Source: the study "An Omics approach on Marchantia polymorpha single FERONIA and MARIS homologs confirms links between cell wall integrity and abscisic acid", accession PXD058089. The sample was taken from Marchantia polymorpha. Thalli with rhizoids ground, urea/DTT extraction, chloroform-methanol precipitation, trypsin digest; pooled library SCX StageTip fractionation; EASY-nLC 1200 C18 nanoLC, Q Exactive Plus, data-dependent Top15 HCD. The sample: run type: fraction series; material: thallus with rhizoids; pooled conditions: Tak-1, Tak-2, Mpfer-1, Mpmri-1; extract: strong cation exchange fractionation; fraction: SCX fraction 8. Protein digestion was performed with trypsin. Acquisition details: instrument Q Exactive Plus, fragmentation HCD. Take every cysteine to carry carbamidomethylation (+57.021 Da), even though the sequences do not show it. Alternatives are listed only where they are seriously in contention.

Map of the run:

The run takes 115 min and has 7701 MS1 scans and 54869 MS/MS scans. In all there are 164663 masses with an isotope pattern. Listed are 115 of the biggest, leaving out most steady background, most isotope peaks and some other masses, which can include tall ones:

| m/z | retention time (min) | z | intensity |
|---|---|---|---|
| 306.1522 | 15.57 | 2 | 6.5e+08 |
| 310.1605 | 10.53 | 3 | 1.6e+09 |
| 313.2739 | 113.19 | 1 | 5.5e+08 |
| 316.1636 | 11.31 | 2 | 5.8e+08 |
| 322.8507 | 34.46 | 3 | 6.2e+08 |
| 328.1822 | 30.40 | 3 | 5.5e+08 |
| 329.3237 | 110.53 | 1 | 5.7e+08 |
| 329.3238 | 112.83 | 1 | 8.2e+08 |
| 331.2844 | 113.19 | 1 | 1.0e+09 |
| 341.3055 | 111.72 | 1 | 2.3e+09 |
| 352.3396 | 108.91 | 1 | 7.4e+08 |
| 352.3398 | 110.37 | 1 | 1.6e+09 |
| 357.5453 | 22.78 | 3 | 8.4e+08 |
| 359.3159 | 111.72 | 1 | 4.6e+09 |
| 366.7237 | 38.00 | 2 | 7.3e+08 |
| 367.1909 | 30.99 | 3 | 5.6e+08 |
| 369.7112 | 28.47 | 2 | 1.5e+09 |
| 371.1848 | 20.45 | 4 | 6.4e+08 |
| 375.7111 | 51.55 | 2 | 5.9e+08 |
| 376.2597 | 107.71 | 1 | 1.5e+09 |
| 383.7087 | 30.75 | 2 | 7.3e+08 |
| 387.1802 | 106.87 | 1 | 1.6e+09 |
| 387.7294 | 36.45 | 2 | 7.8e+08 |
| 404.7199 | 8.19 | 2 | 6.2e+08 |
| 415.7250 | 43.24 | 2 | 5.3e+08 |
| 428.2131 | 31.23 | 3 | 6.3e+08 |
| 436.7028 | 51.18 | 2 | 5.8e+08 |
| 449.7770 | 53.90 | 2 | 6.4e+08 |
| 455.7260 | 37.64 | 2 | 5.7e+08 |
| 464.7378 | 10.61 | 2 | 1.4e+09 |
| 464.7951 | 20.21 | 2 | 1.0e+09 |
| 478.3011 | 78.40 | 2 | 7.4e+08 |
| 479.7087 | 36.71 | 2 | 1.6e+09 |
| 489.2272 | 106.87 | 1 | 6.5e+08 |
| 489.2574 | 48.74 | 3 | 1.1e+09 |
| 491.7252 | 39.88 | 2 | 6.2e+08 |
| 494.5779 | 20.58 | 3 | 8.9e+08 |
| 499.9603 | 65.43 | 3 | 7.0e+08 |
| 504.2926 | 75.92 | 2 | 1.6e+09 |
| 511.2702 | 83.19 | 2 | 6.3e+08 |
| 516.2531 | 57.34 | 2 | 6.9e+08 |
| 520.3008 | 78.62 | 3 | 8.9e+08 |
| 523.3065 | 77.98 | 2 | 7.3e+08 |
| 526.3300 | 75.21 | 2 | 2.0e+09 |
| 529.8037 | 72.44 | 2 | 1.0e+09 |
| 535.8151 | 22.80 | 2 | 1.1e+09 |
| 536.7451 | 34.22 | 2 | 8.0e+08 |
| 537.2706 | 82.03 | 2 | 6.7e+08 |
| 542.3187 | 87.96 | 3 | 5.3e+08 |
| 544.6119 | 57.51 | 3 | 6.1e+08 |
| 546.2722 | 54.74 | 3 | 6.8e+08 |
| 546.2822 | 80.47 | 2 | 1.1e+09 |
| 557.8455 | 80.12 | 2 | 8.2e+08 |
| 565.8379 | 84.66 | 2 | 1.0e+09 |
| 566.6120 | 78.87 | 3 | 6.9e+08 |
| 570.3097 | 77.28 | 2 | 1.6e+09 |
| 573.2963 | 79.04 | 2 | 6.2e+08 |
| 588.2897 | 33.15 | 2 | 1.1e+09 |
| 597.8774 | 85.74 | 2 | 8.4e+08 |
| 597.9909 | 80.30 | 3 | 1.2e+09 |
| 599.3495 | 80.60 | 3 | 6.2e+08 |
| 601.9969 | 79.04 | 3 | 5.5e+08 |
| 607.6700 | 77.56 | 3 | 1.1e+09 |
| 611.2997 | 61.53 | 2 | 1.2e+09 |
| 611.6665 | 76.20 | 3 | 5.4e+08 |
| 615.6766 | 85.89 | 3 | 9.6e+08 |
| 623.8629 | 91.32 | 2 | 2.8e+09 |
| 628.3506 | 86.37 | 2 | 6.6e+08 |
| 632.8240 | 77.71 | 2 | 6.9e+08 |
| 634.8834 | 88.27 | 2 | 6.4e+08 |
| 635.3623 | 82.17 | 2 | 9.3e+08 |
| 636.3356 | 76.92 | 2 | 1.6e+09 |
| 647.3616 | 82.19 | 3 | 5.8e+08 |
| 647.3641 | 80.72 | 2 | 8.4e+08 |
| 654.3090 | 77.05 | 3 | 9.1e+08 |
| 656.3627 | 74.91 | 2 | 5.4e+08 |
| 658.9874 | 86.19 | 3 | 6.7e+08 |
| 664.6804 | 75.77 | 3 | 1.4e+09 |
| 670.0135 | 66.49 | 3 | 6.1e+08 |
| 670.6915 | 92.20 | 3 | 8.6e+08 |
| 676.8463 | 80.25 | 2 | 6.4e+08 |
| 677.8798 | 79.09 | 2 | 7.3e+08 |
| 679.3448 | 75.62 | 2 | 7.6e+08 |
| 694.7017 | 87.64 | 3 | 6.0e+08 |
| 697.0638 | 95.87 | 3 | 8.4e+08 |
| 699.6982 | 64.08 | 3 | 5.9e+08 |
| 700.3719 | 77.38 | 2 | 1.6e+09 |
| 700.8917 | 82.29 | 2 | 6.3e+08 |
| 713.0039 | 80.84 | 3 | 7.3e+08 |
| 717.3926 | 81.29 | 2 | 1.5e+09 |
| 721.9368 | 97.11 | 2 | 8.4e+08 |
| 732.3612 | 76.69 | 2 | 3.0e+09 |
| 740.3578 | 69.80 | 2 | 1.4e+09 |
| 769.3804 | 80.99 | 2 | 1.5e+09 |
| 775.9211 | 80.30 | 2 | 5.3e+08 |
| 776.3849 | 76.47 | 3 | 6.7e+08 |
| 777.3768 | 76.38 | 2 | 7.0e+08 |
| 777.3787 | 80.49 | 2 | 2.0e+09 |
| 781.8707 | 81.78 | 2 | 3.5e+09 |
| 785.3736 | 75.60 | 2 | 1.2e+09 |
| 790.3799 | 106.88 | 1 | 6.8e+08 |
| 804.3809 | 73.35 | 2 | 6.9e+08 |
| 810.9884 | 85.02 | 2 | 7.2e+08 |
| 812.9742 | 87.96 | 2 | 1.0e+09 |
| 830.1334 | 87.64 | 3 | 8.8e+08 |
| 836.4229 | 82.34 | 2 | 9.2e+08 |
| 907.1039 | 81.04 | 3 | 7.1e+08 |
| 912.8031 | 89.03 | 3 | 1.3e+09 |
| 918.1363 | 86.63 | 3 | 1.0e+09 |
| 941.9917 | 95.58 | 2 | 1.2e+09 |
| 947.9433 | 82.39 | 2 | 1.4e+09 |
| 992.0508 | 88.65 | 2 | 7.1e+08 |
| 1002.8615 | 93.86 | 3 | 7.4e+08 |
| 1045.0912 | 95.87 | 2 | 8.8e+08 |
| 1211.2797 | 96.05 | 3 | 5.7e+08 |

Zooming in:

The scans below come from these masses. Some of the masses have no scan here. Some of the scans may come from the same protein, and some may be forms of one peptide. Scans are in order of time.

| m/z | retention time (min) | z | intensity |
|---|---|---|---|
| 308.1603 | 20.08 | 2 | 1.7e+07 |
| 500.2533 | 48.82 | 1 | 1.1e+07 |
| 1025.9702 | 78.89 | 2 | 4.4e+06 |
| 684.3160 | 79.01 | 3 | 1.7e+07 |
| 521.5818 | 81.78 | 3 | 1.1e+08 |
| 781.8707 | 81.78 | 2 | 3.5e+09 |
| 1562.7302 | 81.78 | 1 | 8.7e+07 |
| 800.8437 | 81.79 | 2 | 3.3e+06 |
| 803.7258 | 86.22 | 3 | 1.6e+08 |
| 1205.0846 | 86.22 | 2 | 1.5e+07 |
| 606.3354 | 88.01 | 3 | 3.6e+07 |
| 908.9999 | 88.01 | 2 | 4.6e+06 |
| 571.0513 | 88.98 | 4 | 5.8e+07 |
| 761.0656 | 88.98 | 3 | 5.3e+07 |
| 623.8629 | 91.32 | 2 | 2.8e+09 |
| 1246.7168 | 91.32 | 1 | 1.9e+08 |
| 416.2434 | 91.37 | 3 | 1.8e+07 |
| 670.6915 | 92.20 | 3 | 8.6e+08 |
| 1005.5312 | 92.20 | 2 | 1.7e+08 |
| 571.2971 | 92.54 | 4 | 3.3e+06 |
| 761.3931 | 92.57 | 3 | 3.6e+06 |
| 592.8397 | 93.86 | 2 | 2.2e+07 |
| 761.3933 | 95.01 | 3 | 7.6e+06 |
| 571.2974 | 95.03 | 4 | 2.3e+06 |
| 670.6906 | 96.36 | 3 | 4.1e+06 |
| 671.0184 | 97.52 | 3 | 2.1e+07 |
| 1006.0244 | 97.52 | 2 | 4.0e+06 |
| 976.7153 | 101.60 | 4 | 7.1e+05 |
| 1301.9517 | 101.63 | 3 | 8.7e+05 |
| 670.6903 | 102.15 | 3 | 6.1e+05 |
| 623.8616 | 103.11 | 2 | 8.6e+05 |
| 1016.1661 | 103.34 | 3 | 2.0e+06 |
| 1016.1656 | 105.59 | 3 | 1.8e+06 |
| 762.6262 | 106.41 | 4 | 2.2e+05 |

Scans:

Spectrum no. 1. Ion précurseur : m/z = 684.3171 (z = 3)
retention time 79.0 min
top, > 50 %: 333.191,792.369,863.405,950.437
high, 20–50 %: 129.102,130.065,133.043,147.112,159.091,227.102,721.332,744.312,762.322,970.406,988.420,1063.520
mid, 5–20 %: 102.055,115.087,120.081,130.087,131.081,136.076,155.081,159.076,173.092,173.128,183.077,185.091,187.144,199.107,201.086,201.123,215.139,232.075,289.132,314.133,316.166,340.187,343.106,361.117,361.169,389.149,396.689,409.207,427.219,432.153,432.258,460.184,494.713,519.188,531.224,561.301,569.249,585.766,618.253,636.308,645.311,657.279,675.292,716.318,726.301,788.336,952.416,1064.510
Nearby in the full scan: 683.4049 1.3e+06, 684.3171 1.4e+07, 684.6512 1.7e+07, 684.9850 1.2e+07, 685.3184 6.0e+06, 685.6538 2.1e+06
Peak labels:
147.112 y1
333.191 y2
432.258 y3
561.301 y4
721.332 y5
361.169 y5^2
792.369 y6
396.689 y6^2
863.405 y7
950.437 y8
1063.520 y9
645.311 y11^2
201.086 b2
361.117 b3
675.292 b5
762.322 b6
988.420 b8
494.713 b8^2
129.102 y1-H2O
130.087 y1-NH3
316.166 y2-NH3
636.308 y11-H2O^2
183.077 b2-H2O
343.106 b3-H2O
657.279 b5-H2O
744.312 b6-H2O
970.406 b8-H2O
585.766 b10-H2O^2
102.055 a1
173.092 a2
131.081 internal SA-CO
159.076 internal SA
173.128 internal LS-CO
185.091 internal SP
199.107 internal PE-CO
201.123 internal LS
227.102 internal PE
232.075 internal AC
289.132 internal CK
314.133 internal SPE
340.187 internal PEL
389.149 internal CEV
427.219 internal SPEL
432.153 internal AACE
460.184 internal ACEV
133.043 Imm-C(cam)
159.091 Imm-W
Rank 1: EACKWSPELSAACEVWK, 0.99
From: a variant or close relative of Ribulose bisphosphate carboxylase large chain (rbcL, P06292)

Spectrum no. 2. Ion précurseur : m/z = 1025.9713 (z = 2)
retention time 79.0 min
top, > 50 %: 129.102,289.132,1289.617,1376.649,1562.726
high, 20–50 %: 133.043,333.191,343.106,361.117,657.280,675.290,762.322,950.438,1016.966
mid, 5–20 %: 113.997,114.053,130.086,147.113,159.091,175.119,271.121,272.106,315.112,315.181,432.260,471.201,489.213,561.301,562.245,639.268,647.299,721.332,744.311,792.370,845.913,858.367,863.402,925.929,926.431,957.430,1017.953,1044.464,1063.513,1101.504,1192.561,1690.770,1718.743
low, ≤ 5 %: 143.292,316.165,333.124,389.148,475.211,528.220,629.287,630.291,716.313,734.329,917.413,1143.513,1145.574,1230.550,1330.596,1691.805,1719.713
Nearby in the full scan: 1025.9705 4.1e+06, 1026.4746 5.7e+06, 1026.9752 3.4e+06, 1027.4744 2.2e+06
The same neutral mass as scan 1, at another charge and at about the same time. Shared peaks include that scan's y2, y3, y4, y5, y6, y7, y8 and y9.
Peak labels:
147.113 y1
333.191 y2
432.260 y3
561.301 y4
721.332 y5
792.370 y6
863.402 y7
950.438 y8
1063.513 y9
1192.561 y10
1289.617 y11
1376.649 y12
1562.726 y13
845.913 y14^2
925.929 y15^2
361.117 b3
489.213 b4
675.290 b5
762.322 b6
1101.504 b9
630.291 b11^2
1330.596 b12
1718.743 b15
129.102 y1-H2O
130.086 y1-NH3
315.181 y2-H2O
316.165 y2-NH3
917.413 y15-NH3^2
343.106 b3-H2O
471.201 b4-H2O
657.280 b5-H2O
744.311 b6-H2O
333.124 a3
647.299 a5
734.329 a6
1016.966 prec-H2O^2
289.132 internal CK
389.148 internal CEV
475.211 internal CKW
562.245 internal CKWS
133.043 Imm-C(cam)
159.091 Imm-W
926.431 y15^2+i
Rank 1: EACKWSPELSAACEVWK, 0.99
From: a variant or close relative of Ribulose bisphosphate carboxylase large chain (rbcL, P06292)

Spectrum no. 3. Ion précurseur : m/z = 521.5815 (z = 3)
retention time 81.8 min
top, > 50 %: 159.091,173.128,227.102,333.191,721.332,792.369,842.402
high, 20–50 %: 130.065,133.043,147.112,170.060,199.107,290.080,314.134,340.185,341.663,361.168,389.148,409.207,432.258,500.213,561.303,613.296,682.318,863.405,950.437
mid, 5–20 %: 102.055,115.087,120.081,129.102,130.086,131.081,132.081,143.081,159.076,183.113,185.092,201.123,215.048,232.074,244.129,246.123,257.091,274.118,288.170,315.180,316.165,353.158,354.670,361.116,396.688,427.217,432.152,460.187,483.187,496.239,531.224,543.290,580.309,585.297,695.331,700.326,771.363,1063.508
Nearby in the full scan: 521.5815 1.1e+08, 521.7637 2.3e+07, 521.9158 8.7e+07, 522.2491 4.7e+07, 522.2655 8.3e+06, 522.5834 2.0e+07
Against scan 2, this peptide measures about 488.21 Da lighter. The peaks in common include scan 2's y1, y2, y3, y4, y5, y6, y7 and y8. Shifted by that mass: scan 2's b6 to 274.118 (b2 here), b9 to 613.296 (b5 here), b12 to 842.402 (b8 here).
Peak labels:
147.112 y1
333.191 y2
432.258 y3
561.303 y4
721.332 y5
361.168 y5^2
792.369 y6
396.688 y6^2
863.405 y7
950.437 y8
274.118 b2
500.213 b4
613.296 b5
700.326 b6
771.363 b7
842.402 b8
129.102 y1-H2O
130.086 y1-NH3
315.180 y2-H2O
316.165 y2-NH3
543.290 y4-H2O
353.158 b3-H2O
682.318 b6-H2O
246.123 a2
585.297 a5
115.087 internal AA-CO
131.081 internal SA-CO
143.081 internal AA
159.076 internal SA
173.128 internal LS-CO
183.113 internal LS-H2O
185.092 internal SP
199.107 internal PE-CO
201.123 internal LS
227.102 internal PE
232.074 internal AC
290.080 internal CE
314.134 internal SPE
340.185 internal PEL
361.116 internal ACE
389.148 internal CEV
427.217 internal SPEL
432.152 internal AACE
460.187 internal ACEV
102.055 Imm-E
133.043 Imm-C(cam)
159.091 Imm-W
Rank 1: WSPELSAACEVWK, 0.99
From: a variant or close relative of Ribulose bisphosphate carboxylase large chain (rbcL, P06292)

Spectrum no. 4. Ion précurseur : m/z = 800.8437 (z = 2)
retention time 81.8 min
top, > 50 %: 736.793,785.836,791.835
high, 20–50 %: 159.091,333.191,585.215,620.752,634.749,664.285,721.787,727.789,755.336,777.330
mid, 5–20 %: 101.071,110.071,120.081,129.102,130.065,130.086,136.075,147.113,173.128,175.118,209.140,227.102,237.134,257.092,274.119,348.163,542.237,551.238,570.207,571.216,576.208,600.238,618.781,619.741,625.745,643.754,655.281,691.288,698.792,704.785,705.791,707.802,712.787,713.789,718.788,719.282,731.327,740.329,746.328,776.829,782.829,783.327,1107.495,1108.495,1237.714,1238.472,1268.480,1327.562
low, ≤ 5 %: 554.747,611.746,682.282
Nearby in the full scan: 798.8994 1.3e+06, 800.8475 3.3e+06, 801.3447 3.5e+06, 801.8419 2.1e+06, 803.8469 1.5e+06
Peak labels:
147.113 y1
333.191 y2
551.238 y9^2
1327.562 y11
664.285 y11^2
707.802 y12^2
274.119 b2
1268.480 b11
129.102 y1-H2O
130.086 y1-NH3
542.237 y9-H2O^2
655.281 y11-H2O^2
698.792 y12-H2O^2
791.835 prec-H2O^2
159.091 Imm-W
Rank 1: WSPELSAACEVWK plus a calcium ion in place of two protons (+37.947 Da), site not determined, 0.40
From: a variant or close relative of Ribulose bisphosphate carboxylase large chain (rbcL, P06292), if the peptide is right

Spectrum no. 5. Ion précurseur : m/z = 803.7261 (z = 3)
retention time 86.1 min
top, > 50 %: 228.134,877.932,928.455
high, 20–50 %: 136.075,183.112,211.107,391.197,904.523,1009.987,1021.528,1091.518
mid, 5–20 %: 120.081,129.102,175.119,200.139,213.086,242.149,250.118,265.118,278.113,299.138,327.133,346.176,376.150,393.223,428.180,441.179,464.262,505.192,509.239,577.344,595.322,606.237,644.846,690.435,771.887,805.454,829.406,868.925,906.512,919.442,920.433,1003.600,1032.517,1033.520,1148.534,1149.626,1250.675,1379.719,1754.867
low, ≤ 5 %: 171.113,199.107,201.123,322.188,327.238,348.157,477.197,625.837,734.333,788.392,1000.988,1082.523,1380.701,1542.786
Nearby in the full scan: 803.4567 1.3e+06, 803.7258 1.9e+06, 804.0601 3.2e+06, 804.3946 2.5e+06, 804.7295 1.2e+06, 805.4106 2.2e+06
Peak labels:
175.119 y1
322.188 y2
393.223 y3
464.262 y4
577.344 y5
690.435 y6
805.454 y7
906.512 y8
1021.528 y9
1149.626 y10
1250.675 y11
625.837 y11^2
1379.719 y12
1542.786 y13
771.887 y13^2
829.406 y14^2
1754.867 y15
877.932 y15^2
928.455 y16^2
1009.987 y17^2
1091.518 y18^2
1148.534 y19^2
228.134 b2
391.197 b3
868.925 y15-H2O^2
919.442 y16-H2O^2
1000.988 y17-H2O^2
1082.523 y18-H2O^2
211.107 b2-NH3
200.139 a2
171.113 internal TP-CO
199.107 internal TP
213.086 internal PD
250.118 internal NY-CO
265.118 internal YT
278.113 internal NY
299.138 internal YY-CO
327.133 internal YY
376.150 internal PDY
428.180 internal YYT
441.179 internal NYY
477.197 internal YTPD
505.192 internal PDYE
606.237 internal PDYET
734.333 internal PDYETK
120.081 Imm-F
136.075 Imm-Y
Rank 1: LNYYTPDYETKDTDILAAFR, 0.99
From: a variant or close relative of Ribulose bisphosphate carboxylase large chain (rbcL, P06292)

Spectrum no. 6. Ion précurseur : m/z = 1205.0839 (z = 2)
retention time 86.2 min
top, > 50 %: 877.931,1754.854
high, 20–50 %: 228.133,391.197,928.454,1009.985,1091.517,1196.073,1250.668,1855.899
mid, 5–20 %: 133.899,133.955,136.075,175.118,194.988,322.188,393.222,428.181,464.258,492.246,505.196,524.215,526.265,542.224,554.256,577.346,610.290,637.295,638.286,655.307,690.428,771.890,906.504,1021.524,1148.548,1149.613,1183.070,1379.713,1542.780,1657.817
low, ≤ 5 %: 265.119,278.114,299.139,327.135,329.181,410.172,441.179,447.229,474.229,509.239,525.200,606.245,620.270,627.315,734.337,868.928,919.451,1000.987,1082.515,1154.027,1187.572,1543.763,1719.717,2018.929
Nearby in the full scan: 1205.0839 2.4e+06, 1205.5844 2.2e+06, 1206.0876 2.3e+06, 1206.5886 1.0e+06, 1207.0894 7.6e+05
The same neutral mass as scan 5, at another charge and at about the same time. Shared peaks include that scan's y13, y13^2, y15, y15^2, y16^2, y17^2, y18^2 and y19^2.
Peak labels:
175.118 y1
322.188 y2
393.222 y3
464.258 y4
577.346 y5
690.428 y6
906.504 y8
1021.524 y9
1149.613 y10
1250.668 y11
1379.713 y12
1542.780 y13
771.890 y13^2
1657.817 y14
1754.854 y15
877.931 y15^2
1855.899 y16
928.454 y16^2
1009.985 y17^2
1091.517 y18^2
1148.548 y19^2
228.133 b2
391.197 b3
554.256 b4
655.307 b5
1719.717 b14
447.229 y4-NH3
868.928 y15-H2O^2
919.451 y16-H2O^2
1000.987 y17-H2O^2
1082.515 y18-H2O^2
637.295 b5-H2O
638.286 b5-NH3
526.265 a4
627.315 a5
1196.073 prec-H2O^2
265.119 internal YT
278.114 internal NY
299.139 internal YY-CO
327.135 internal YY
410.172 internal YYT-H2O
428.181 internal YYT
441.179 internal NYY
542.224 internal NYYT
734.337 internal PDYETK
136.075 Imm-Y
Rank 1: LNYYTPDYETKDTDILAAFR, 0.99
From: a variant or close relative of Ribulose bisphosphate carboxylase large chain (rbcL, P06292)

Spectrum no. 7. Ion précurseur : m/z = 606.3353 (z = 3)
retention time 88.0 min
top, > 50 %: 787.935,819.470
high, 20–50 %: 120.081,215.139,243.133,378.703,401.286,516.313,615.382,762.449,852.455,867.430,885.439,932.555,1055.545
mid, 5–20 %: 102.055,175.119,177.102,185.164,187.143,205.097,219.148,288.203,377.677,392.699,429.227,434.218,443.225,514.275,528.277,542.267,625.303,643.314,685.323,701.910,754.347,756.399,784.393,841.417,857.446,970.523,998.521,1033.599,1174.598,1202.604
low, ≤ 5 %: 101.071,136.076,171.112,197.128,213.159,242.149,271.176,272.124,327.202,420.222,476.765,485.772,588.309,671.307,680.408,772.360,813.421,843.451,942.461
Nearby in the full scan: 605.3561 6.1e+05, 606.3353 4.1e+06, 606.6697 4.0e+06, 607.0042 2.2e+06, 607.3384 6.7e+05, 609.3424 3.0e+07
Peak labels:
175.119 y1
288.203 y2
401.286 y3
516.313 y4
615.382 y5
762.449 y6
819.470 y7
932.555 y8
1033.599 y9
701.910 y12^2
787.935 y14^2
852.455 y15^2
243.133 b2
685.323 b6
784.393 b7
392.699 b7^2
885.439 b8
443.225 b8^2
998.521 b9
1055.545 b10
528.277 b10^2
1202.604 b11
271.176 y2-NH3
843.451 y15-H2O^2
867.430 b8-H2O
434.218 b8-H2O^2
756.399 b14-H2O^2
813.421 b15-NH3^2
215.139 a2
857.446 a8
970.523 a9
171.112 internal LG
177.102 internal GF-CO
205.097 internal GF
102.055 Imm-E
120.081 Imm-F
Rank 1: LEGDRNVTLGFVDLLR, 0.99
From: a variant or close relative of Ribulose bisphosphate carboxylase large chain (rbcL, P06292)

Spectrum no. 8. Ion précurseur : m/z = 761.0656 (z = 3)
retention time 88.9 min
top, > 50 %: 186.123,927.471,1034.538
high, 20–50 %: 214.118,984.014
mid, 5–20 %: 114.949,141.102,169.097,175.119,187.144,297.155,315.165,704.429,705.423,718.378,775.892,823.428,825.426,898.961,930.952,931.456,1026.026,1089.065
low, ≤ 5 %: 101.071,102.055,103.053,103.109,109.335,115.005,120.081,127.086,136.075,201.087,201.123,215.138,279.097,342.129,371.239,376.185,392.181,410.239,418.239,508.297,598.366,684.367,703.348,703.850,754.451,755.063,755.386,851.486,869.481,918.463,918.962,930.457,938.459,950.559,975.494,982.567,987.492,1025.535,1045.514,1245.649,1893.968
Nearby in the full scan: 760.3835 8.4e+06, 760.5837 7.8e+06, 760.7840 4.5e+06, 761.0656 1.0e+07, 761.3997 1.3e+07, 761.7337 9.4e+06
Peak labels:
175.119 y1
418.239 y3
823.428 y6
938.459 y7
718.378 y11^2
775.892 y12^2
825.426 y13^2
898.961 y14^2
927.471 y15^2
984.014 y16^2
1034.538 y17^2
214.118 b2
315.165 b3
918.463 y15-H2O^2
918.962 y15-NH3^2
975.494 y16-NH3^2
1025.535 y17-H2O^2
1026.026 y17-NH3^2
297.155 b3-H2O
410.239 b4-H2O
1045.514 b18-NH3^2
186.123 a2
755.063 prec-H2O^3
755.386 prec-NH3^3
187.144 internal TL-CO
201.123 internal VT
215.138 internal TL
279.097 internal DY
392.181 internal DYI
102.055 Imm-E
120.081 Imm-F
136.075 Imm-Y
Rank 1: NVTLGFVDLLRDDYIEKDR, 0.99
From: a variant or close relative of Ribulose bisphosphate carboxylase large chain (rbcL, P06292)

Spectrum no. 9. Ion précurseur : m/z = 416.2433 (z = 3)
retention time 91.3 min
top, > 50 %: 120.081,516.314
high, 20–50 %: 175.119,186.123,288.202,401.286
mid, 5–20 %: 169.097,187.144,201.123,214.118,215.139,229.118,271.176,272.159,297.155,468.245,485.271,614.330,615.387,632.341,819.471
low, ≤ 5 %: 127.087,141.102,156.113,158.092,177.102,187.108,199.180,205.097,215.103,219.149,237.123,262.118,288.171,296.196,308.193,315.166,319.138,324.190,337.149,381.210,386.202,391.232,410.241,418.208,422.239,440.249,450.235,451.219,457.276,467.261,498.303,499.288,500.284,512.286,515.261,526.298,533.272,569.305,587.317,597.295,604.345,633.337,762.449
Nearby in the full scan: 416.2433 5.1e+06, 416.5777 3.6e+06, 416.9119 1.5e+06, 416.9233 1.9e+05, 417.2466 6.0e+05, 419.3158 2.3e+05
Against scan 7, this peptide measures about 570.28 Da lighter. The peaks in common include that scan's y1, y2, y3, y4, y5, y6 and y7. Shifted by that mass: scan 7's b7 to 214.118 (b2 here), b8 to 315.166 (b3 here), b10 to 485.271 (b5 here), b11 to 632.341 (b6 here).
Peak labels:
175.119 y1
288.202 y2
401.286 y3
516.314 y4
615.387 y5
308.193 y5^2
762.449 y6
819.471 y7
410.241 y7^2
214.118 b2
315.166 b3
485.271 b5
632.341 b6
158.092 y1-NH3
271.176 y2-NH3
498.303 y4-H2O
499.288 y4-NH3
297.155 b3-H2O
467.261 b5-H2O
468.245 b5-NH3
614.330 b6-H2O
186.123 a2
457.276 a5
604.345 a6
177.102 internal GF-CO
187.108 internal VD-CO
187.144 internal TL-CO
201.123 internal VT
205.097 internal GF
215.103 internal VD
215.139 internal TL
229.118 internal DL
272.159 internal TLG
120.081 Imm-F
Rank 1: NVTLGFVDLLR, 0.99
From: a variant or close relative of Ribulose bisphosphate carboxylase large chain (rbcL, P06292)

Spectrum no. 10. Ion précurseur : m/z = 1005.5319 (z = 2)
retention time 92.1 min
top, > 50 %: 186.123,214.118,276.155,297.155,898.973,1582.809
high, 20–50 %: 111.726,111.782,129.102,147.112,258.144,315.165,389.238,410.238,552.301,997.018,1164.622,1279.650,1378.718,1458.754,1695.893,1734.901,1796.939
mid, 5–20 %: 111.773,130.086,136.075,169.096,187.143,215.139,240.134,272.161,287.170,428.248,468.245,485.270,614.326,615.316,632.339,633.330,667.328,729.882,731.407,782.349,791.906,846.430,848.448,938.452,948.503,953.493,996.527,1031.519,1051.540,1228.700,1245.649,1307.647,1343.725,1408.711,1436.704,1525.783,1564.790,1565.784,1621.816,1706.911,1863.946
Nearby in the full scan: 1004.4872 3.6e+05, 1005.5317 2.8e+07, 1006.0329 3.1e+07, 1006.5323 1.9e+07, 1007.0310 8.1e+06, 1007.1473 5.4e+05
Against scan 8, the neutral mass is about 271.13 Da lighter. The peaks in common include scan 8's b2 and b3. Moved by the same mass, divided by the ion's charge: that scan's y3 to 147.112 (y1 here), y6 to 552.301 (y4 here), y7 to 667.328 (y5 here), y15^2 to 791.906 (y13^2 here), y16^2 to 848.448 (y14^2 here).
Peak labels:
147.112 y1
276.155 y2
389.238 y3
552.301 y4
667.328 y5
782.349 y6
938.452 y7
1051.540 y8
1164.622 y9
1279.650 y10
1378.718 y11
1525.783 y12
1582.809 y13
791.906 y13^2
1695.893 y14
848.448 y14^2
1796.939 y15
898.973 y15^2
948.503 y16^2
214.118 b2
315.165 b3
428.248 b4
485.270 b5
632.339 b6
731.407 b7
846.430 b8
1228.700 b11
1343.725 b12
1458.754 b13
729.882 b13^2
1621.816 b14
1734.901 b15
1863.946 b16
129.102 y1-H2O
130.086 y1-NH3
258.144 y2-H2O
1564.790 y13-H2O
1565.784 y13-NH3
297.155 b3-H2O
410.238 b4-H2O
468.245 b5-NH3
614.326 b6-H2O
615.316 b6-NH3
186.123 a2
287.170 a3
1706.911 a15
996.527 prec-H2O^2
997.018 prec-NH3^2
187.143 internal TL-CO
215.139 internal TL
272.161 internal TLG
136.075 Imm-Y
Rank 1: NVTLGFVDLLRDDYIEK, 0.99
From: a variant or close relative of Ribulose bisphosphate carboxylase large chain (rbcL, P06292)

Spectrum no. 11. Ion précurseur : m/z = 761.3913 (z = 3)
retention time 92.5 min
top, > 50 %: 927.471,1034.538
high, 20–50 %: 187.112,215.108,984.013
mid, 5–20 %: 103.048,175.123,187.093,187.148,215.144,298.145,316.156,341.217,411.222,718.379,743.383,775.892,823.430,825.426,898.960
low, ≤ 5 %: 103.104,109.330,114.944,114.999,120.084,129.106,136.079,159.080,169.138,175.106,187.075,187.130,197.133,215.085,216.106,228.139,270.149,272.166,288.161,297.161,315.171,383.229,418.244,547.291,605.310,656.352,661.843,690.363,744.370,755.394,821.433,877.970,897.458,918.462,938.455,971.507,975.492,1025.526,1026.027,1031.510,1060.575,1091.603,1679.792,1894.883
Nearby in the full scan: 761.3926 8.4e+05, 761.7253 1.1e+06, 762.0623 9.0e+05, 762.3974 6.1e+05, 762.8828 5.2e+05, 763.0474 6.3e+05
Peak labels:
418.244 y3
823.430 y6
938.455 y7
661.843 y10^2
718.379 y11^2
775.892 y12^2
825.426 y13^2
898.960 y14^2
927.471 y15^2
984.013 y16^2
1034.538 y17^2
918.462 y15-H2O^2
975.492 y16-NH3^2
1025.526 y17-H2O^2
1026.027 y17-NH3^2
411.222 b4-H2O
755.394 prec-H2O^3
Rank 1: DVTLGFVDLLRDDYIEKDR, 0.99
From: a variant or close relative of Ribulose bisphosphate carboxylase large chain (rbcL, P06292)

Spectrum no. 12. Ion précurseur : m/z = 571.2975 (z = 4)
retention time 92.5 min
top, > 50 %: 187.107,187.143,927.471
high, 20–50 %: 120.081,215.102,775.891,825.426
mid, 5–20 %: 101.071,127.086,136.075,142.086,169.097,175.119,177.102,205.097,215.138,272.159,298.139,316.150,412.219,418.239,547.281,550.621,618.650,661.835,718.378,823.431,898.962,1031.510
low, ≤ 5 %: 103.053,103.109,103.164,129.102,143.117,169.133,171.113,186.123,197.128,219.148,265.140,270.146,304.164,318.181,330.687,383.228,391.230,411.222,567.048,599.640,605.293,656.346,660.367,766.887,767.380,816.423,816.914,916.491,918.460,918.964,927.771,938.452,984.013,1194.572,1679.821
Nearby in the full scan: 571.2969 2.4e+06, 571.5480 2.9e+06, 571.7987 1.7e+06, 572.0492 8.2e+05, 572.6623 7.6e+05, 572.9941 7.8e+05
The same neutral mass as scan 11, in a different charge state and at about the same time. Shared peaks include that scan's y7, y10^2, y11^2, y12^2, y13^2, y14^2, y15^2 and y16^2.
Peak labels:
175.119 y1
418.239 y3
547.281 y4
660.367 y5
330.687 y5^2
823.431 y6
412.219 y6^2
938.452 y7
605.293 y9^2
661.835 y10^2
718.378 y11^2
775.891 y12^2
825.426 y13^2
550.621 y13^3
898.962 y14^2
599.640 y14^3
927.471 y15^2
618.650 y15^3
984.013 y16^2
656.346 y16^3
215.102 b2
316.150 b3
265.140 y4-H2O^2
766.887 y12-H2O^2
767.380 y12-NH3^2
816.423 y13-H2O^2
816.914 y13-NH3^2
918.460 y15-H2O^2
918.964 y15-NH3^2
298.139 b3-H2O
411.222 b4-H2O
187.107 a2
143.117 internal LG-CO
171.113 internal LG
177.102 internal GF-CO
187.143 internal TL-CO
197.128 internal TL-H2O
205.097 internal GF
215.138 internal TL
272.159 internal TLG
304.164 internal GFV
318.181 internal LGF
120.081 Imm-F
136.075 Imm-Y
Rank 1: DVTLGFVDLLRDDYIEKDR, 0.99
From: a variant or close relative of Ribulose bisphosphate carboxylase large chain (rbcL, P06292)

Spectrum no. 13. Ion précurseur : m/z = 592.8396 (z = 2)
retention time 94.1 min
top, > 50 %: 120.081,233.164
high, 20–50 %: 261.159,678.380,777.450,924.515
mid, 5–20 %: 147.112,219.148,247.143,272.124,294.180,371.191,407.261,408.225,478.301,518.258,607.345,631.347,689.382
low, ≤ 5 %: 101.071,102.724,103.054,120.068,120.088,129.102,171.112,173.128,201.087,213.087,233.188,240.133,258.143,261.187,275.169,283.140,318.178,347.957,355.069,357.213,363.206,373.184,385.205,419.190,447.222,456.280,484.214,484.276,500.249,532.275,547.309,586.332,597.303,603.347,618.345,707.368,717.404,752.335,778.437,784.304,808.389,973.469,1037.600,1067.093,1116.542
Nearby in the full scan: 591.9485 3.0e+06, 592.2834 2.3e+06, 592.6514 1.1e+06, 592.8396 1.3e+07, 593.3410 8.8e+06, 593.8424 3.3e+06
Peak labels:
147.112 y1
294.180 y2
407.261 y3
478.301 y4
607.345 y5
678.380 y6
777.450 y7
924.515 y8
1037.600 y9
261.159 b2
408.225 b3
707.368 b6
129.102 y1-H2O
233.164 a2
171.112 internal VA
201.087 internal AE
219.148 internal FV-CO
247.143 internal FV
272.124 internal AEA
318.178 internal FVA
371.191 internal VAEA
385.205 internal AEAI
447.222 internal FVAE
120.081 Imm-F
Rank 1: FLFVAEAIFK, 0.50; else FLFVAEALFK, 0.50
Mass alone cannot separate the I and L versions.
From: a variant or close relative of Ribulose bisphosphate carboxylase large chain (rbcL, P06292)

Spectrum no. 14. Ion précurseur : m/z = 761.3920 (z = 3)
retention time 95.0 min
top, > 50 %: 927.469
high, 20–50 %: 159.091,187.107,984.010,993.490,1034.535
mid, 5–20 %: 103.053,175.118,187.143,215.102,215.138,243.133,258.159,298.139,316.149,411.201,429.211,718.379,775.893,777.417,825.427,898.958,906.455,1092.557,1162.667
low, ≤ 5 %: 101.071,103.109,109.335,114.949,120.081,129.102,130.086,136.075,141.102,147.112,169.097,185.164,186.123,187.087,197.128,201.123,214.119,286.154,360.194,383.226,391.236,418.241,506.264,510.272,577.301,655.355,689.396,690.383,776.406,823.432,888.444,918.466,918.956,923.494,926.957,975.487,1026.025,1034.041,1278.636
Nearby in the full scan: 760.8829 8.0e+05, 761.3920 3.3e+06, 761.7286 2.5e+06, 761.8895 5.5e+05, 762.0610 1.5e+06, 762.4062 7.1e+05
Same precursor as scan 11, but 2 min later. The peaks in common include scan 11's y6, y11^2, y12^2, y13^2, y14^2, y15^2, y16^2 and y17^2.
Peak labels:
175.118 y1
418.241 y3
823.432 y6
718.379 y11^2
775.893 y12^2
825.427 y13^2
898.958 y14^2
927.469 y15^2
984.010 y16^2
1034.535 y17^2
215.102 b2
316.149 b3
918.466 y15-H2O^2
918.956 y15-NH3^2
1026.025 y17-NH3^2
298.139 b3-H2O
187.107 a2
187.143 internal TL-CO
197.128 internal TL-H2O
201.123 internal VT
215.138 internal TL
243.133 internal IE
120.081 Imm-F
136.075 Imm-Y
Rank 1: DVTLGFVDLLRDDYIEKDR, 0.99
From: a variant or close relative of Ribulose bisphosphate carboxylase large chain (rbcL, P06292)

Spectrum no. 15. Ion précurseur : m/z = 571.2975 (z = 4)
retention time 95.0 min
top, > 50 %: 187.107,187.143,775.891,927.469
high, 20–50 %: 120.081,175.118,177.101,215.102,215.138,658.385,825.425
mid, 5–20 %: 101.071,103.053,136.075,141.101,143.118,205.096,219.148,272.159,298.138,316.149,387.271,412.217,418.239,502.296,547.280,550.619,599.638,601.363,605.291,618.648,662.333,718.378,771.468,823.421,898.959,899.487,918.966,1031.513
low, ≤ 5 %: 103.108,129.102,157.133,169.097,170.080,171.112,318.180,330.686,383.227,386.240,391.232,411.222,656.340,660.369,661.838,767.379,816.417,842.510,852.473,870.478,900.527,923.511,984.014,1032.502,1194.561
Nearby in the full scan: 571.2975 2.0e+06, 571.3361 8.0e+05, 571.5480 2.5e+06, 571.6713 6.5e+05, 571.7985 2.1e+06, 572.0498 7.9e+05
The same precursor as scan 12, but 3 min later. The peaks in common include that scan's y13^2, y13^3, y14^2, y14^3, y15^2, y15^3, y16^2 and y16^3.
Peak labels:
175.118 y1
418.239 y3
547.280 y4
660.369 y5
330.686 y5^2
823.421 y6
412.217 y6^2
605.291 y9^2
661.838 y10^2
718.378 y11^2
775.891 y12^2
825.425 y13^2
550.619 y13^3
898.959 y14^2
599.638 y14^3
927.469 y15^2
618.648 y15^3
984.014 y16^2
656.340 y16^3
215.102 b2
316.149 b3
767.379 y12-NH3^2
816.417 y13-H2O^2
298.138 b3-H2O
411.222 b4-H2O
187.107 a2
143.118 internal LG-CO
171.112 internal LG
177.101 internal GF-CO
205.096 internal GF
272.159 internal TLG
318.180 internal LGF
120.081 Imm-F
136.075 Imm-Y
Rank 1: DVTLGFVDLLRDDYIEKDR, 0.99
From: a variant or close relative of Ribulose bisphosphate carboxylase large chain (rbcL, P06292)
Likely also present: TLIGLESVGAIGVDLVR [z=3] - b2 215.138, y3 387.271, y4 502.296, y5 601.363, y6 658.385, y7 771.468, y8 842.510

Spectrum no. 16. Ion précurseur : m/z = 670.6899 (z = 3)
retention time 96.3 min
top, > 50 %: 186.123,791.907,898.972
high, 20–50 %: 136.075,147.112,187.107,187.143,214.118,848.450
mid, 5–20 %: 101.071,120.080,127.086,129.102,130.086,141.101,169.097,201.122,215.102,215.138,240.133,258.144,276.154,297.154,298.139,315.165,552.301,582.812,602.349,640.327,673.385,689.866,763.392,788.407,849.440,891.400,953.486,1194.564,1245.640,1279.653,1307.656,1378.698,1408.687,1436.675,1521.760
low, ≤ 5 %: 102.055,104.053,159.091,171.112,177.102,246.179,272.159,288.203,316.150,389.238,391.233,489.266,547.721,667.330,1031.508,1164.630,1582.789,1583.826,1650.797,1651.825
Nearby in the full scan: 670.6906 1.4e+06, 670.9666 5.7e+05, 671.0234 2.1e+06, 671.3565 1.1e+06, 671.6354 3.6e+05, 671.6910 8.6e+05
The same neutral mass as scan 10, in a different charge state, but 4 min later. The peaks in common include scan 10's y4, y5, y9, y10, y13, y13^2, y14^2 and y15^2.
Peak labels:
147.112 y1
276.154 y2
389.238 y3
552.301 y4
667.330 y5
1164.630 y9
582.812 y9^2
1279.653 y10
640.327 y10^2
689.866 y11^2
763.392 y12^2
1582.789 y13
791.907 y13^2
848.450 y14^2
898.972 y15^2
214.118 b2
315.165 b3
129.102 y1-H2O
130.086 y1-NH3
258.144 y2-H2O
297.154 b3-H2O
298.139 b3-NH3
186.123 a2
171.112 internal LG
187.107 internal VD-CO
187.143 internal TL-CO
201.122 internal VT
215.102 internal VD
215.138 internal TL
272.159 internal TLG
102.055 Imm-E
120.080 Imm-F
136.075 Imm-Y
Rank 1: NVTLGFVDLLRDDYIEK, 0.99
From: a variant or close relative of Ribulose bisphosphate carboxylase large chain (rbcL, P06292)

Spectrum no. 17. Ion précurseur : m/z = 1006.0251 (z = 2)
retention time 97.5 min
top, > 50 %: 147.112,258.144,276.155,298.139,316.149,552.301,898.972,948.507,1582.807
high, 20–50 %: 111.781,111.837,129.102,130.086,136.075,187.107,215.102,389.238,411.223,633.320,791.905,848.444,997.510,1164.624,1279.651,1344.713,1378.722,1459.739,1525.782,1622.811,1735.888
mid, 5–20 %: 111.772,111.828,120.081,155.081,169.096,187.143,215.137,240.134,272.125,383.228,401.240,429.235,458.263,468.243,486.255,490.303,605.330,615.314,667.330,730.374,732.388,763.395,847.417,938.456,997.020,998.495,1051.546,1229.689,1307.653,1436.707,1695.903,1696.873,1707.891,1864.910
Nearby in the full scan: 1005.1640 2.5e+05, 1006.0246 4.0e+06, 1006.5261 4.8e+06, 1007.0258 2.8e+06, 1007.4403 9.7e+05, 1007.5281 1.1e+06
Compared with scan 11, this peptide measures about 271.12 Da lighter. Moved by the same mass, divided by the ion's charge: scan 11's y6 to 552.301 (y4 here), y7 to 667.330 (y5 here), y14^2 to 763.395 (y12^2 here), y15^2 to 791.905 (y13^2 here), y16^2 to 848.444 (y14^2 here).
Peak labels:
147.112 y1
276.155 y2
389.238 y3
552.301 y4
667.330 y5
938.456 y7
1051.546 y8
1164.624 y9
1279.651 y10
1378.722 y11
1525.782 y12
763.395 y12^2
1582.807 y13
791.905 y13^2
1695.903 y14
848.444 y14^2
898.972 y15^2
948.507 y16^2
215.102 b2
316.149 b3
429.235 b4
486.255 b5
633.320 b6
732.388 b7
847.417 b8
1229.689 b11
1344.713 b12
1459.739 b13
730.374 b13^2
1622.811 b14
1735.888 b15
129.102 y1-H2O
130.086 y1-NH3
258.144 y2-H2O
298.139 b3-H2O
411.223 b4-H2O
468.243 b5-H2O
615.314 b6-H2O
187.107 a2
401.240 a4
458.263 a5
605.330 a6
1707.891 a15
997.020 prec-H2O^2
997.510 prec-NH3^2
187.143 internal TL-CO
215.137 internal TL
120.081 Imm-F
136.075 Imm-Y
Rank 1: DVTLGFVDLLRDDYIEK, 0.99
From: a variant or close relative of Ribulose bisphosphate carboxylase large chain (rbcL, P06292)

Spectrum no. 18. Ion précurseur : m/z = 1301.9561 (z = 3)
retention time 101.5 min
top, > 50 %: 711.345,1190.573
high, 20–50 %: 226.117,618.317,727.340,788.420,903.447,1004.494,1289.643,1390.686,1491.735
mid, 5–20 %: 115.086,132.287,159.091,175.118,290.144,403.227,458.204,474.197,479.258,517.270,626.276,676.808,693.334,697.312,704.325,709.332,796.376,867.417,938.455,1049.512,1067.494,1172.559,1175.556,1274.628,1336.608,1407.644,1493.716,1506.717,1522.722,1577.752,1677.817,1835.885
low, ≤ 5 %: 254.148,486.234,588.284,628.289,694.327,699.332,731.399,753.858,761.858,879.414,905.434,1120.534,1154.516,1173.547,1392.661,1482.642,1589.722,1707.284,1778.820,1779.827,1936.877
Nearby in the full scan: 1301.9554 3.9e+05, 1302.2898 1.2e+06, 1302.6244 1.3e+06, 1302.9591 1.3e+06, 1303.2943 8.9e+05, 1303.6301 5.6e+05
Peak labels:
175.118 y1
290.144 y2
403.227 y3
517.270 y4
618.317 y5
731.399 y6
788.420 y7
903.447 y8
1004.494 y9
1190.573 y10
1289.643 y11
1390.686 y12
1491.735 y13
1677.817 y14
1835.885 y16
1779.827 y35^2
474.197 b4
727.340 b7
1522.722 b16
1172.559 y10-H2O
1173.547 y10-NH3
709.332 b7-H2O
226.117 internal PQ
254.148 internal PGV
479.258 internal PQPGV
159.091 Imm-W
Rank 1: M[+15.9949]TPQPGVPAEEAGAAVAAESSTGTWTTVWTDGLTNLDR, 0.95
From: a variant or close relative of Ribulose bisphosphate carboxylase large chain (rbcL, P06292)

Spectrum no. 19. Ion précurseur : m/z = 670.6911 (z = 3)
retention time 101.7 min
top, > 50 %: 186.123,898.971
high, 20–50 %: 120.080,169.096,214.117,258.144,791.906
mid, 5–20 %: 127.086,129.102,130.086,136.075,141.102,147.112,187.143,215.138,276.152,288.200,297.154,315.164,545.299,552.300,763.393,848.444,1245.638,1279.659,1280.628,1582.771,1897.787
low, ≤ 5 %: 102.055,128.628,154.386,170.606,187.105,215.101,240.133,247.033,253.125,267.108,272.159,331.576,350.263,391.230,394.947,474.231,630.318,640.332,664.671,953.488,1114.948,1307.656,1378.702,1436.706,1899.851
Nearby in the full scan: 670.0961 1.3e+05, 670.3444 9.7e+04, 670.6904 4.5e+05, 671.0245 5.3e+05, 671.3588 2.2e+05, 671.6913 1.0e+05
The same neutral mass as scan 10, in a different charge state, but 10 min later. Shared peaks include scan 10's y1, y2, y4, y10, y11, y13^2, y14^2 and y15^2.
Peak labels:
147.112 y1
276.152 y2
552.300 y4
1279.659 y10
640.332 y10^2
1378.702 y11
763.393 y12^2
791.906 y13^2
848.444 y14^2
898.971 y15^2
214.117 b2
315.164 b3
129.102 y1-H2O
130.086 y1-NH3
258.144 y2-H2O
297.154 b3-H2O
186.123 a2
664.671 prec-H2O^3
187.105 internal VD-CO
187.143 internal TL-CO
215.101 internal VD
215.138 internal TL
272.159 internal TLG
102.055 Imm-E
120.080 Imm-F
136.075 Imm-Y
Rank 1: NVTLGFVDLLRDDYIEK, 0.99
From: a variant or close relative of Ribulose bisphosphate carboxylase large chain (rbcL, P06292)

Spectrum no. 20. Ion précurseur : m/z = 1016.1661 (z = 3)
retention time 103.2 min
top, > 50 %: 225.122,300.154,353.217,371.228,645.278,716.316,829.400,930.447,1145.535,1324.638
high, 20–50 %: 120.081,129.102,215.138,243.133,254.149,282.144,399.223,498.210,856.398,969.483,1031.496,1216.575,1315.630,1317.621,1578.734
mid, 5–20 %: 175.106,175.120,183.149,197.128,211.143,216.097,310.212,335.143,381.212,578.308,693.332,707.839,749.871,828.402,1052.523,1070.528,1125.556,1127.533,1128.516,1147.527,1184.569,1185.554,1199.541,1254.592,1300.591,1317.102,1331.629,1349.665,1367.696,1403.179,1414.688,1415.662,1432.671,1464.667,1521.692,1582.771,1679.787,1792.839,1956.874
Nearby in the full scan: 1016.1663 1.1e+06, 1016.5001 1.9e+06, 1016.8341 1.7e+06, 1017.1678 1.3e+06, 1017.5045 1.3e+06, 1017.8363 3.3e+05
Peak labels:
175.120 y1
498.210 y3
645.278 y4
716.316 y5
829.400 y6
930.447 y7
1031.496 y8
1145.535 y9
1216.575 y10
1317.621 y11
1578.734 y14
1679.787 y15
1324.638 y23^2
243.133 b2
300.154 b3
399.223 b4
1367.696 b12
1582.771 b15
1127.533 y9-H2O
1128.516 y9-NH3
1199.541 y10-NH3
1300.591 y11-NH3
1315.630 y23-H2O^2
225.122 b2-H2O
282.144 b3-H2O
381.212 b4-H2O
215.138 a2
371.228 a4
183.149 internal PI-CO
197.128 internal VP
211.143 internal PI
216.097 internal NT
254.149 internal GVP
310.212 internal VPI
578.308 internal PIVMH
693.332 internal PIVMHD
120.081 Imm-F
Rank 1: ELGVPIVMHDYLTGGFTANTTLAFYCR, 0.99
From: a variant or close relative of Ribulose bisphosphate carboxylase large chain (rbcL, P06292)

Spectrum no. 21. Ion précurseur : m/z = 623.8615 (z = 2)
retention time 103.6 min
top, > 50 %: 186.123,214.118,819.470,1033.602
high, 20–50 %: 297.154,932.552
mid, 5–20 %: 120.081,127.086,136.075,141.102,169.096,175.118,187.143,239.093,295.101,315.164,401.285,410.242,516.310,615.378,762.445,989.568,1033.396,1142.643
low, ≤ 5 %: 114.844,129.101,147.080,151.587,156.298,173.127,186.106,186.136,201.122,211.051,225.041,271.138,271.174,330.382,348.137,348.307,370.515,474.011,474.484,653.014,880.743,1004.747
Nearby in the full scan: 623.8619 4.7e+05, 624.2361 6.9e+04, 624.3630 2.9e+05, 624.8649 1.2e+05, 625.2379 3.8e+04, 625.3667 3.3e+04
Same neutral mass as scan 9, at another charge, but 12 min later. Recurring here: that scan's b3, y1, y3, y4, y5, y6, y7 and y7^2.
Peak labels:
175.118 y1
401.285 y3
516.310 y4
615.378 y5
762.445 y6
819.470 y7
410.242 y7^2
932.552 y8
1033.602 y9
214.118 b2
315.164 b3
271.174 y2-NH3
297.154 b3-H2O
186.123 a2
173.127 internal VT-CO
201.122 internal VT
120.081 Imm-F
Rank 1: NVTLGFVDLLR, 0.99
From: a variant or close relative of Ribulose bisphosphate carboxylase large chain (rbcL, P06292)

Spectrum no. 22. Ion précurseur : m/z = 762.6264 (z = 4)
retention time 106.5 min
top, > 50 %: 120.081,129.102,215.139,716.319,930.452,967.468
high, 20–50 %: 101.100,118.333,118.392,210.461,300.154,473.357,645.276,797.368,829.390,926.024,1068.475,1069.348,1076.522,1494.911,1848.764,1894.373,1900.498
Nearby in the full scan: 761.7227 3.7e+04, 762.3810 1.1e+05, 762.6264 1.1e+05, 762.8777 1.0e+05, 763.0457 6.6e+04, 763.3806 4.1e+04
Peak labels:
645.276 y4
716.319 y5
829.390 y6
930.452 y7
300.154 b3
215.139 a2
120.081 Imm-F
Rank 1: ELGVPIVMHDYLTGGFTANTTLAFYCR selected as M+1, 0.60
From: a variant or close relative of Ribulose bisphosphate carboxylase large chain (rbcL, P06292), if the peptide is right

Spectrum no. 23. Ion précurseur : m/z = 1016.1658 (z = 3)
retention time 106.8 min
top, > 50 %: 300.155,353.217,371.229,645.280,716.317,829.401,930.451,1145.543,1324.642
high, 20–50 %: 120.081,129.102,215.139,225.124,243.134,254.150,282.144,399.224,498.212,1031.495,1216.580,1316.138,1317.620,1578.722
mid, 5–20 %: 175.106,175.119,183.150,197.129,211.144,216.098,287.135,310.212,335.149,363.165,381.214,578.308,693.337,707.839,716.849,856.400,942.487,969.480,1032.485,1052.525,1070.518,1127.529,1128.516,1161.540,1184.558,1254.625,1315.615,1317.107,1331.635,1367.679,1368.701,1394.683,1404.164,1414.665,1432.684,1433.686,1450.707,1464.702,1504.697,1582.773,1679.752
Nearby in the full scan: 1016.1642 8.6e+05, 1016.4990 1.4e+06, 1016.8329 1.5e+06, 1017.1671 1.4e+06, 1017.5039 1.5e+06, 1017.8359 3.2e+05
The same precursor as scan 20, but 4 min later. Recurring here: that scan's y6, y7, y8, y9, y10, y11, y14 and y23^2.
Peak labels:
175.119 y1
335.149 y2
498.212 y3
645.280 y4
716.317 y5
829.401 y6
930.451 y7
1031.495 y8
1145.543 y9
1216.580 y10
1317.620 y11
1464.702 y12
1578.722 y14
1324.642 y23^2
243.134 b2
300.155 b3
399.224 b4
1254.625 b11
1582.773 b15
1127.529 y9-H2O
1128.516 y9-NH3
1504.697 y13-NH3
1315.615 y23-H2O^2
1450.707 y26-NH3^2
225.124 b2-H2O
282.144 b3-H2O
381.214 b4-H2O
215.139 a2
371.229 a4
183.150 internal PI-CO
197.129 internal VP
211.144 internal PI
216.098 internal NT
254.150 internal GVP
287.135 internal TAN
310.212 internal VPI
363.165 internal TGGF
578.308 internal PIVMH
693.337 internal PIVMHD
120.081 Imm-F
Rank 1: ELGVPIVMHDYLTGGFTANTTLAFYCR, 0.99
From: a variant or close relative of Ribulose bisphosphate carboxylase large chain (rbcL, P06292)

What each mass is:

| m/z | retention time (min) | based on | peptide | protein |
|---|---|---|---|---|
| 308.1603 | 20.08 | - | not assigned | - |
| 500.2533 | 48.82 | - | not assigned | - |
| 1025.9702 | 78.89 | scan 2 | EACKWSPELSAACEVWK | a variant or close relative of rbcL |
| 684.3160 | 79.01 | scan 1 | EACKWSPELSAACEVWK | a variant or close relative of rbcL |
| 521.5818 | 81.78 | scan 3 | WSPELSAACEVWK | a variant or close relative of rbcL |
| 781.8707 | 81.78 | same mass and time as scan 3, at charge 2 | WSPELSAACEVWK | a variant or close relative of rbcL |
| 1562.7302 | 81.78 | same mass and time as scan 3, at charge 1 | WSPELSAACEVWK | a variant or close relative of rbcL |
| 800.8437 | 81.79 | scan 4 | WSPELSAACEVWK + a calcium ion in place of two protons (+37.947 Da) (site open) (only a guess) | a variant or close relative of rbcL, if the peptide is right |
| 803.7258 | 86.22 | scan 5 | LNYYTPDYETKDTDILAAFR | a variant or close relative of rbcL |
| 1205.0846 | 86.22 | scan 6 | LNYYTPDYETKDTDILAAFR | a variant or close relative of rbcL |
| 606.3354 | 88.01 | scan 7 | LEGDRNVTLGFVDLLR | a variant or close relative of rbcL |
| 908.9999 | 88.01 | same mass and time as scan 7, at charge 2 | LEGDRNVTLGFVDLLR | a variant or close relative of rbcL |
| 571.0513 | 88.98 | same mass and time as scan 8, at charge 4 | NVTLGFVDLLRDDYIEKDR | a variant or close relative of rbcL |
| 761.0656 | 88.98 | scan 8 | NVTLGFVDLLRDDYIEKDR | a variant or close relative of rbcL |
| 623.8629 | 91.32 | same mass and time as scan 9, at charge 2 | NVTLGFVDLLR | a variant or close relative of rbcL |
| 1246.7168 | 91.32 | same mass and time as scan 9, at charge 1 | NVTLGFVDLLR | a variant or close relative of rbcL |
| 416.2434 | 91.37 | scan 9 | NVTLGFVDLLR | a variant or close relative of rbcL |
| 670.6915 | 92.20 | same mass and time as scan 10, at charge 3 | NVTLGFVDLLRDDYIEK | a variant or close relative of rbcL |
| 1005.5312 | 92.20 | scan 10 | NVTLGFVDLLRDDYIEK | a variant or close relative of rbcL |
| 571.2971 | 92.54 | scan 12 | DVTLGFVDLLRDDYIEKDR | a variant or close relative of rbcL |
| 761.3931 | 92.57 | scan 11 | DVTLGFVDLLRDDYIEKDR | a variant or close relative of rbcL |
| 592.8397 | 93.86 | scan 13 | FLFVAEAIFK (I or L uncertain) | a variant or close relative of rbcL |
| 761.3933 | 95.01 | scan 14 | DVTLGFVDLLRDDYIEKDR | a variant or close relative of rbcL |
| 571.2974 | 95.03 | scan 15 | DVTLGFVDLLRDDYIEKDR | a variant or close relative of rbcL |
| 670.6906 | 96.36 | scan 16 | NVTLGFVDLLRDDYIEK | a variant or close relative of rbcL |
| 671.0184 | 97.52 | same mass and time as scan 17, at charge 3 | DVTLGFVDLLRDDYIEK | a variant or close relative of rbcL |
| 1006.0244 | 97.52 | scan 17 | DVTLGFVDLLRDDYIEK | a variant or close relative of rbcL |
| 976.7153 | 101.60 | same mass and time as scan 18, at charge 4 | M[+15.9949]TPQPGVPAEEAGAAVAAESSTGTWTTVWTDGLTNLDR | a variant or close relative of rbcL |
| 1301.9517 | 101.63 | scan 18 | M[+15.9949]TPQPGVPAEEAGAAVAAESSTGTWTTVWTDGLTNLDR | a variant or close relative of rbcL |
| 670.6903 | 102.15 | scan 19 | NVTLGFVDLLRDDYIEK | a variant or close relative of rbcL |
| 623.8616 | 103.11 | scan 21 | NVTLGFVDLLR | a variant or close relative of rbcL |
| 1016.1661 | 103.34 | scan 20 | ELGVPIVMHDYLTGGFTANTTLAFYCR | a variant or close relative of rbcL |
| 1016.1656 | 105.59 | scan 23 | ELGVPIVMHDYLTGGFTANTTLAFYCR | a variant or close relative of rbcL |
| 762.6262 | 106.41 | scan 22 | ELGVPIVMHDYLTGGFTANTTLAFYCR selected as M+1 (uncertain) | a variant or close relative of rbcL, if the peptide is right |

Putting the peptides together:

- Scans 1, 2, 3, 5, 6, 7, 8, 9, 10, 11, 12, 13, 14, 15, 16, 17, 18, 19, 20, 21 and 23: 12 peptides of Ribulose bisphosphate carboxylase large chain (rbcL, P06292) or of its close relatives. Scans 4 and 22 may belong here too.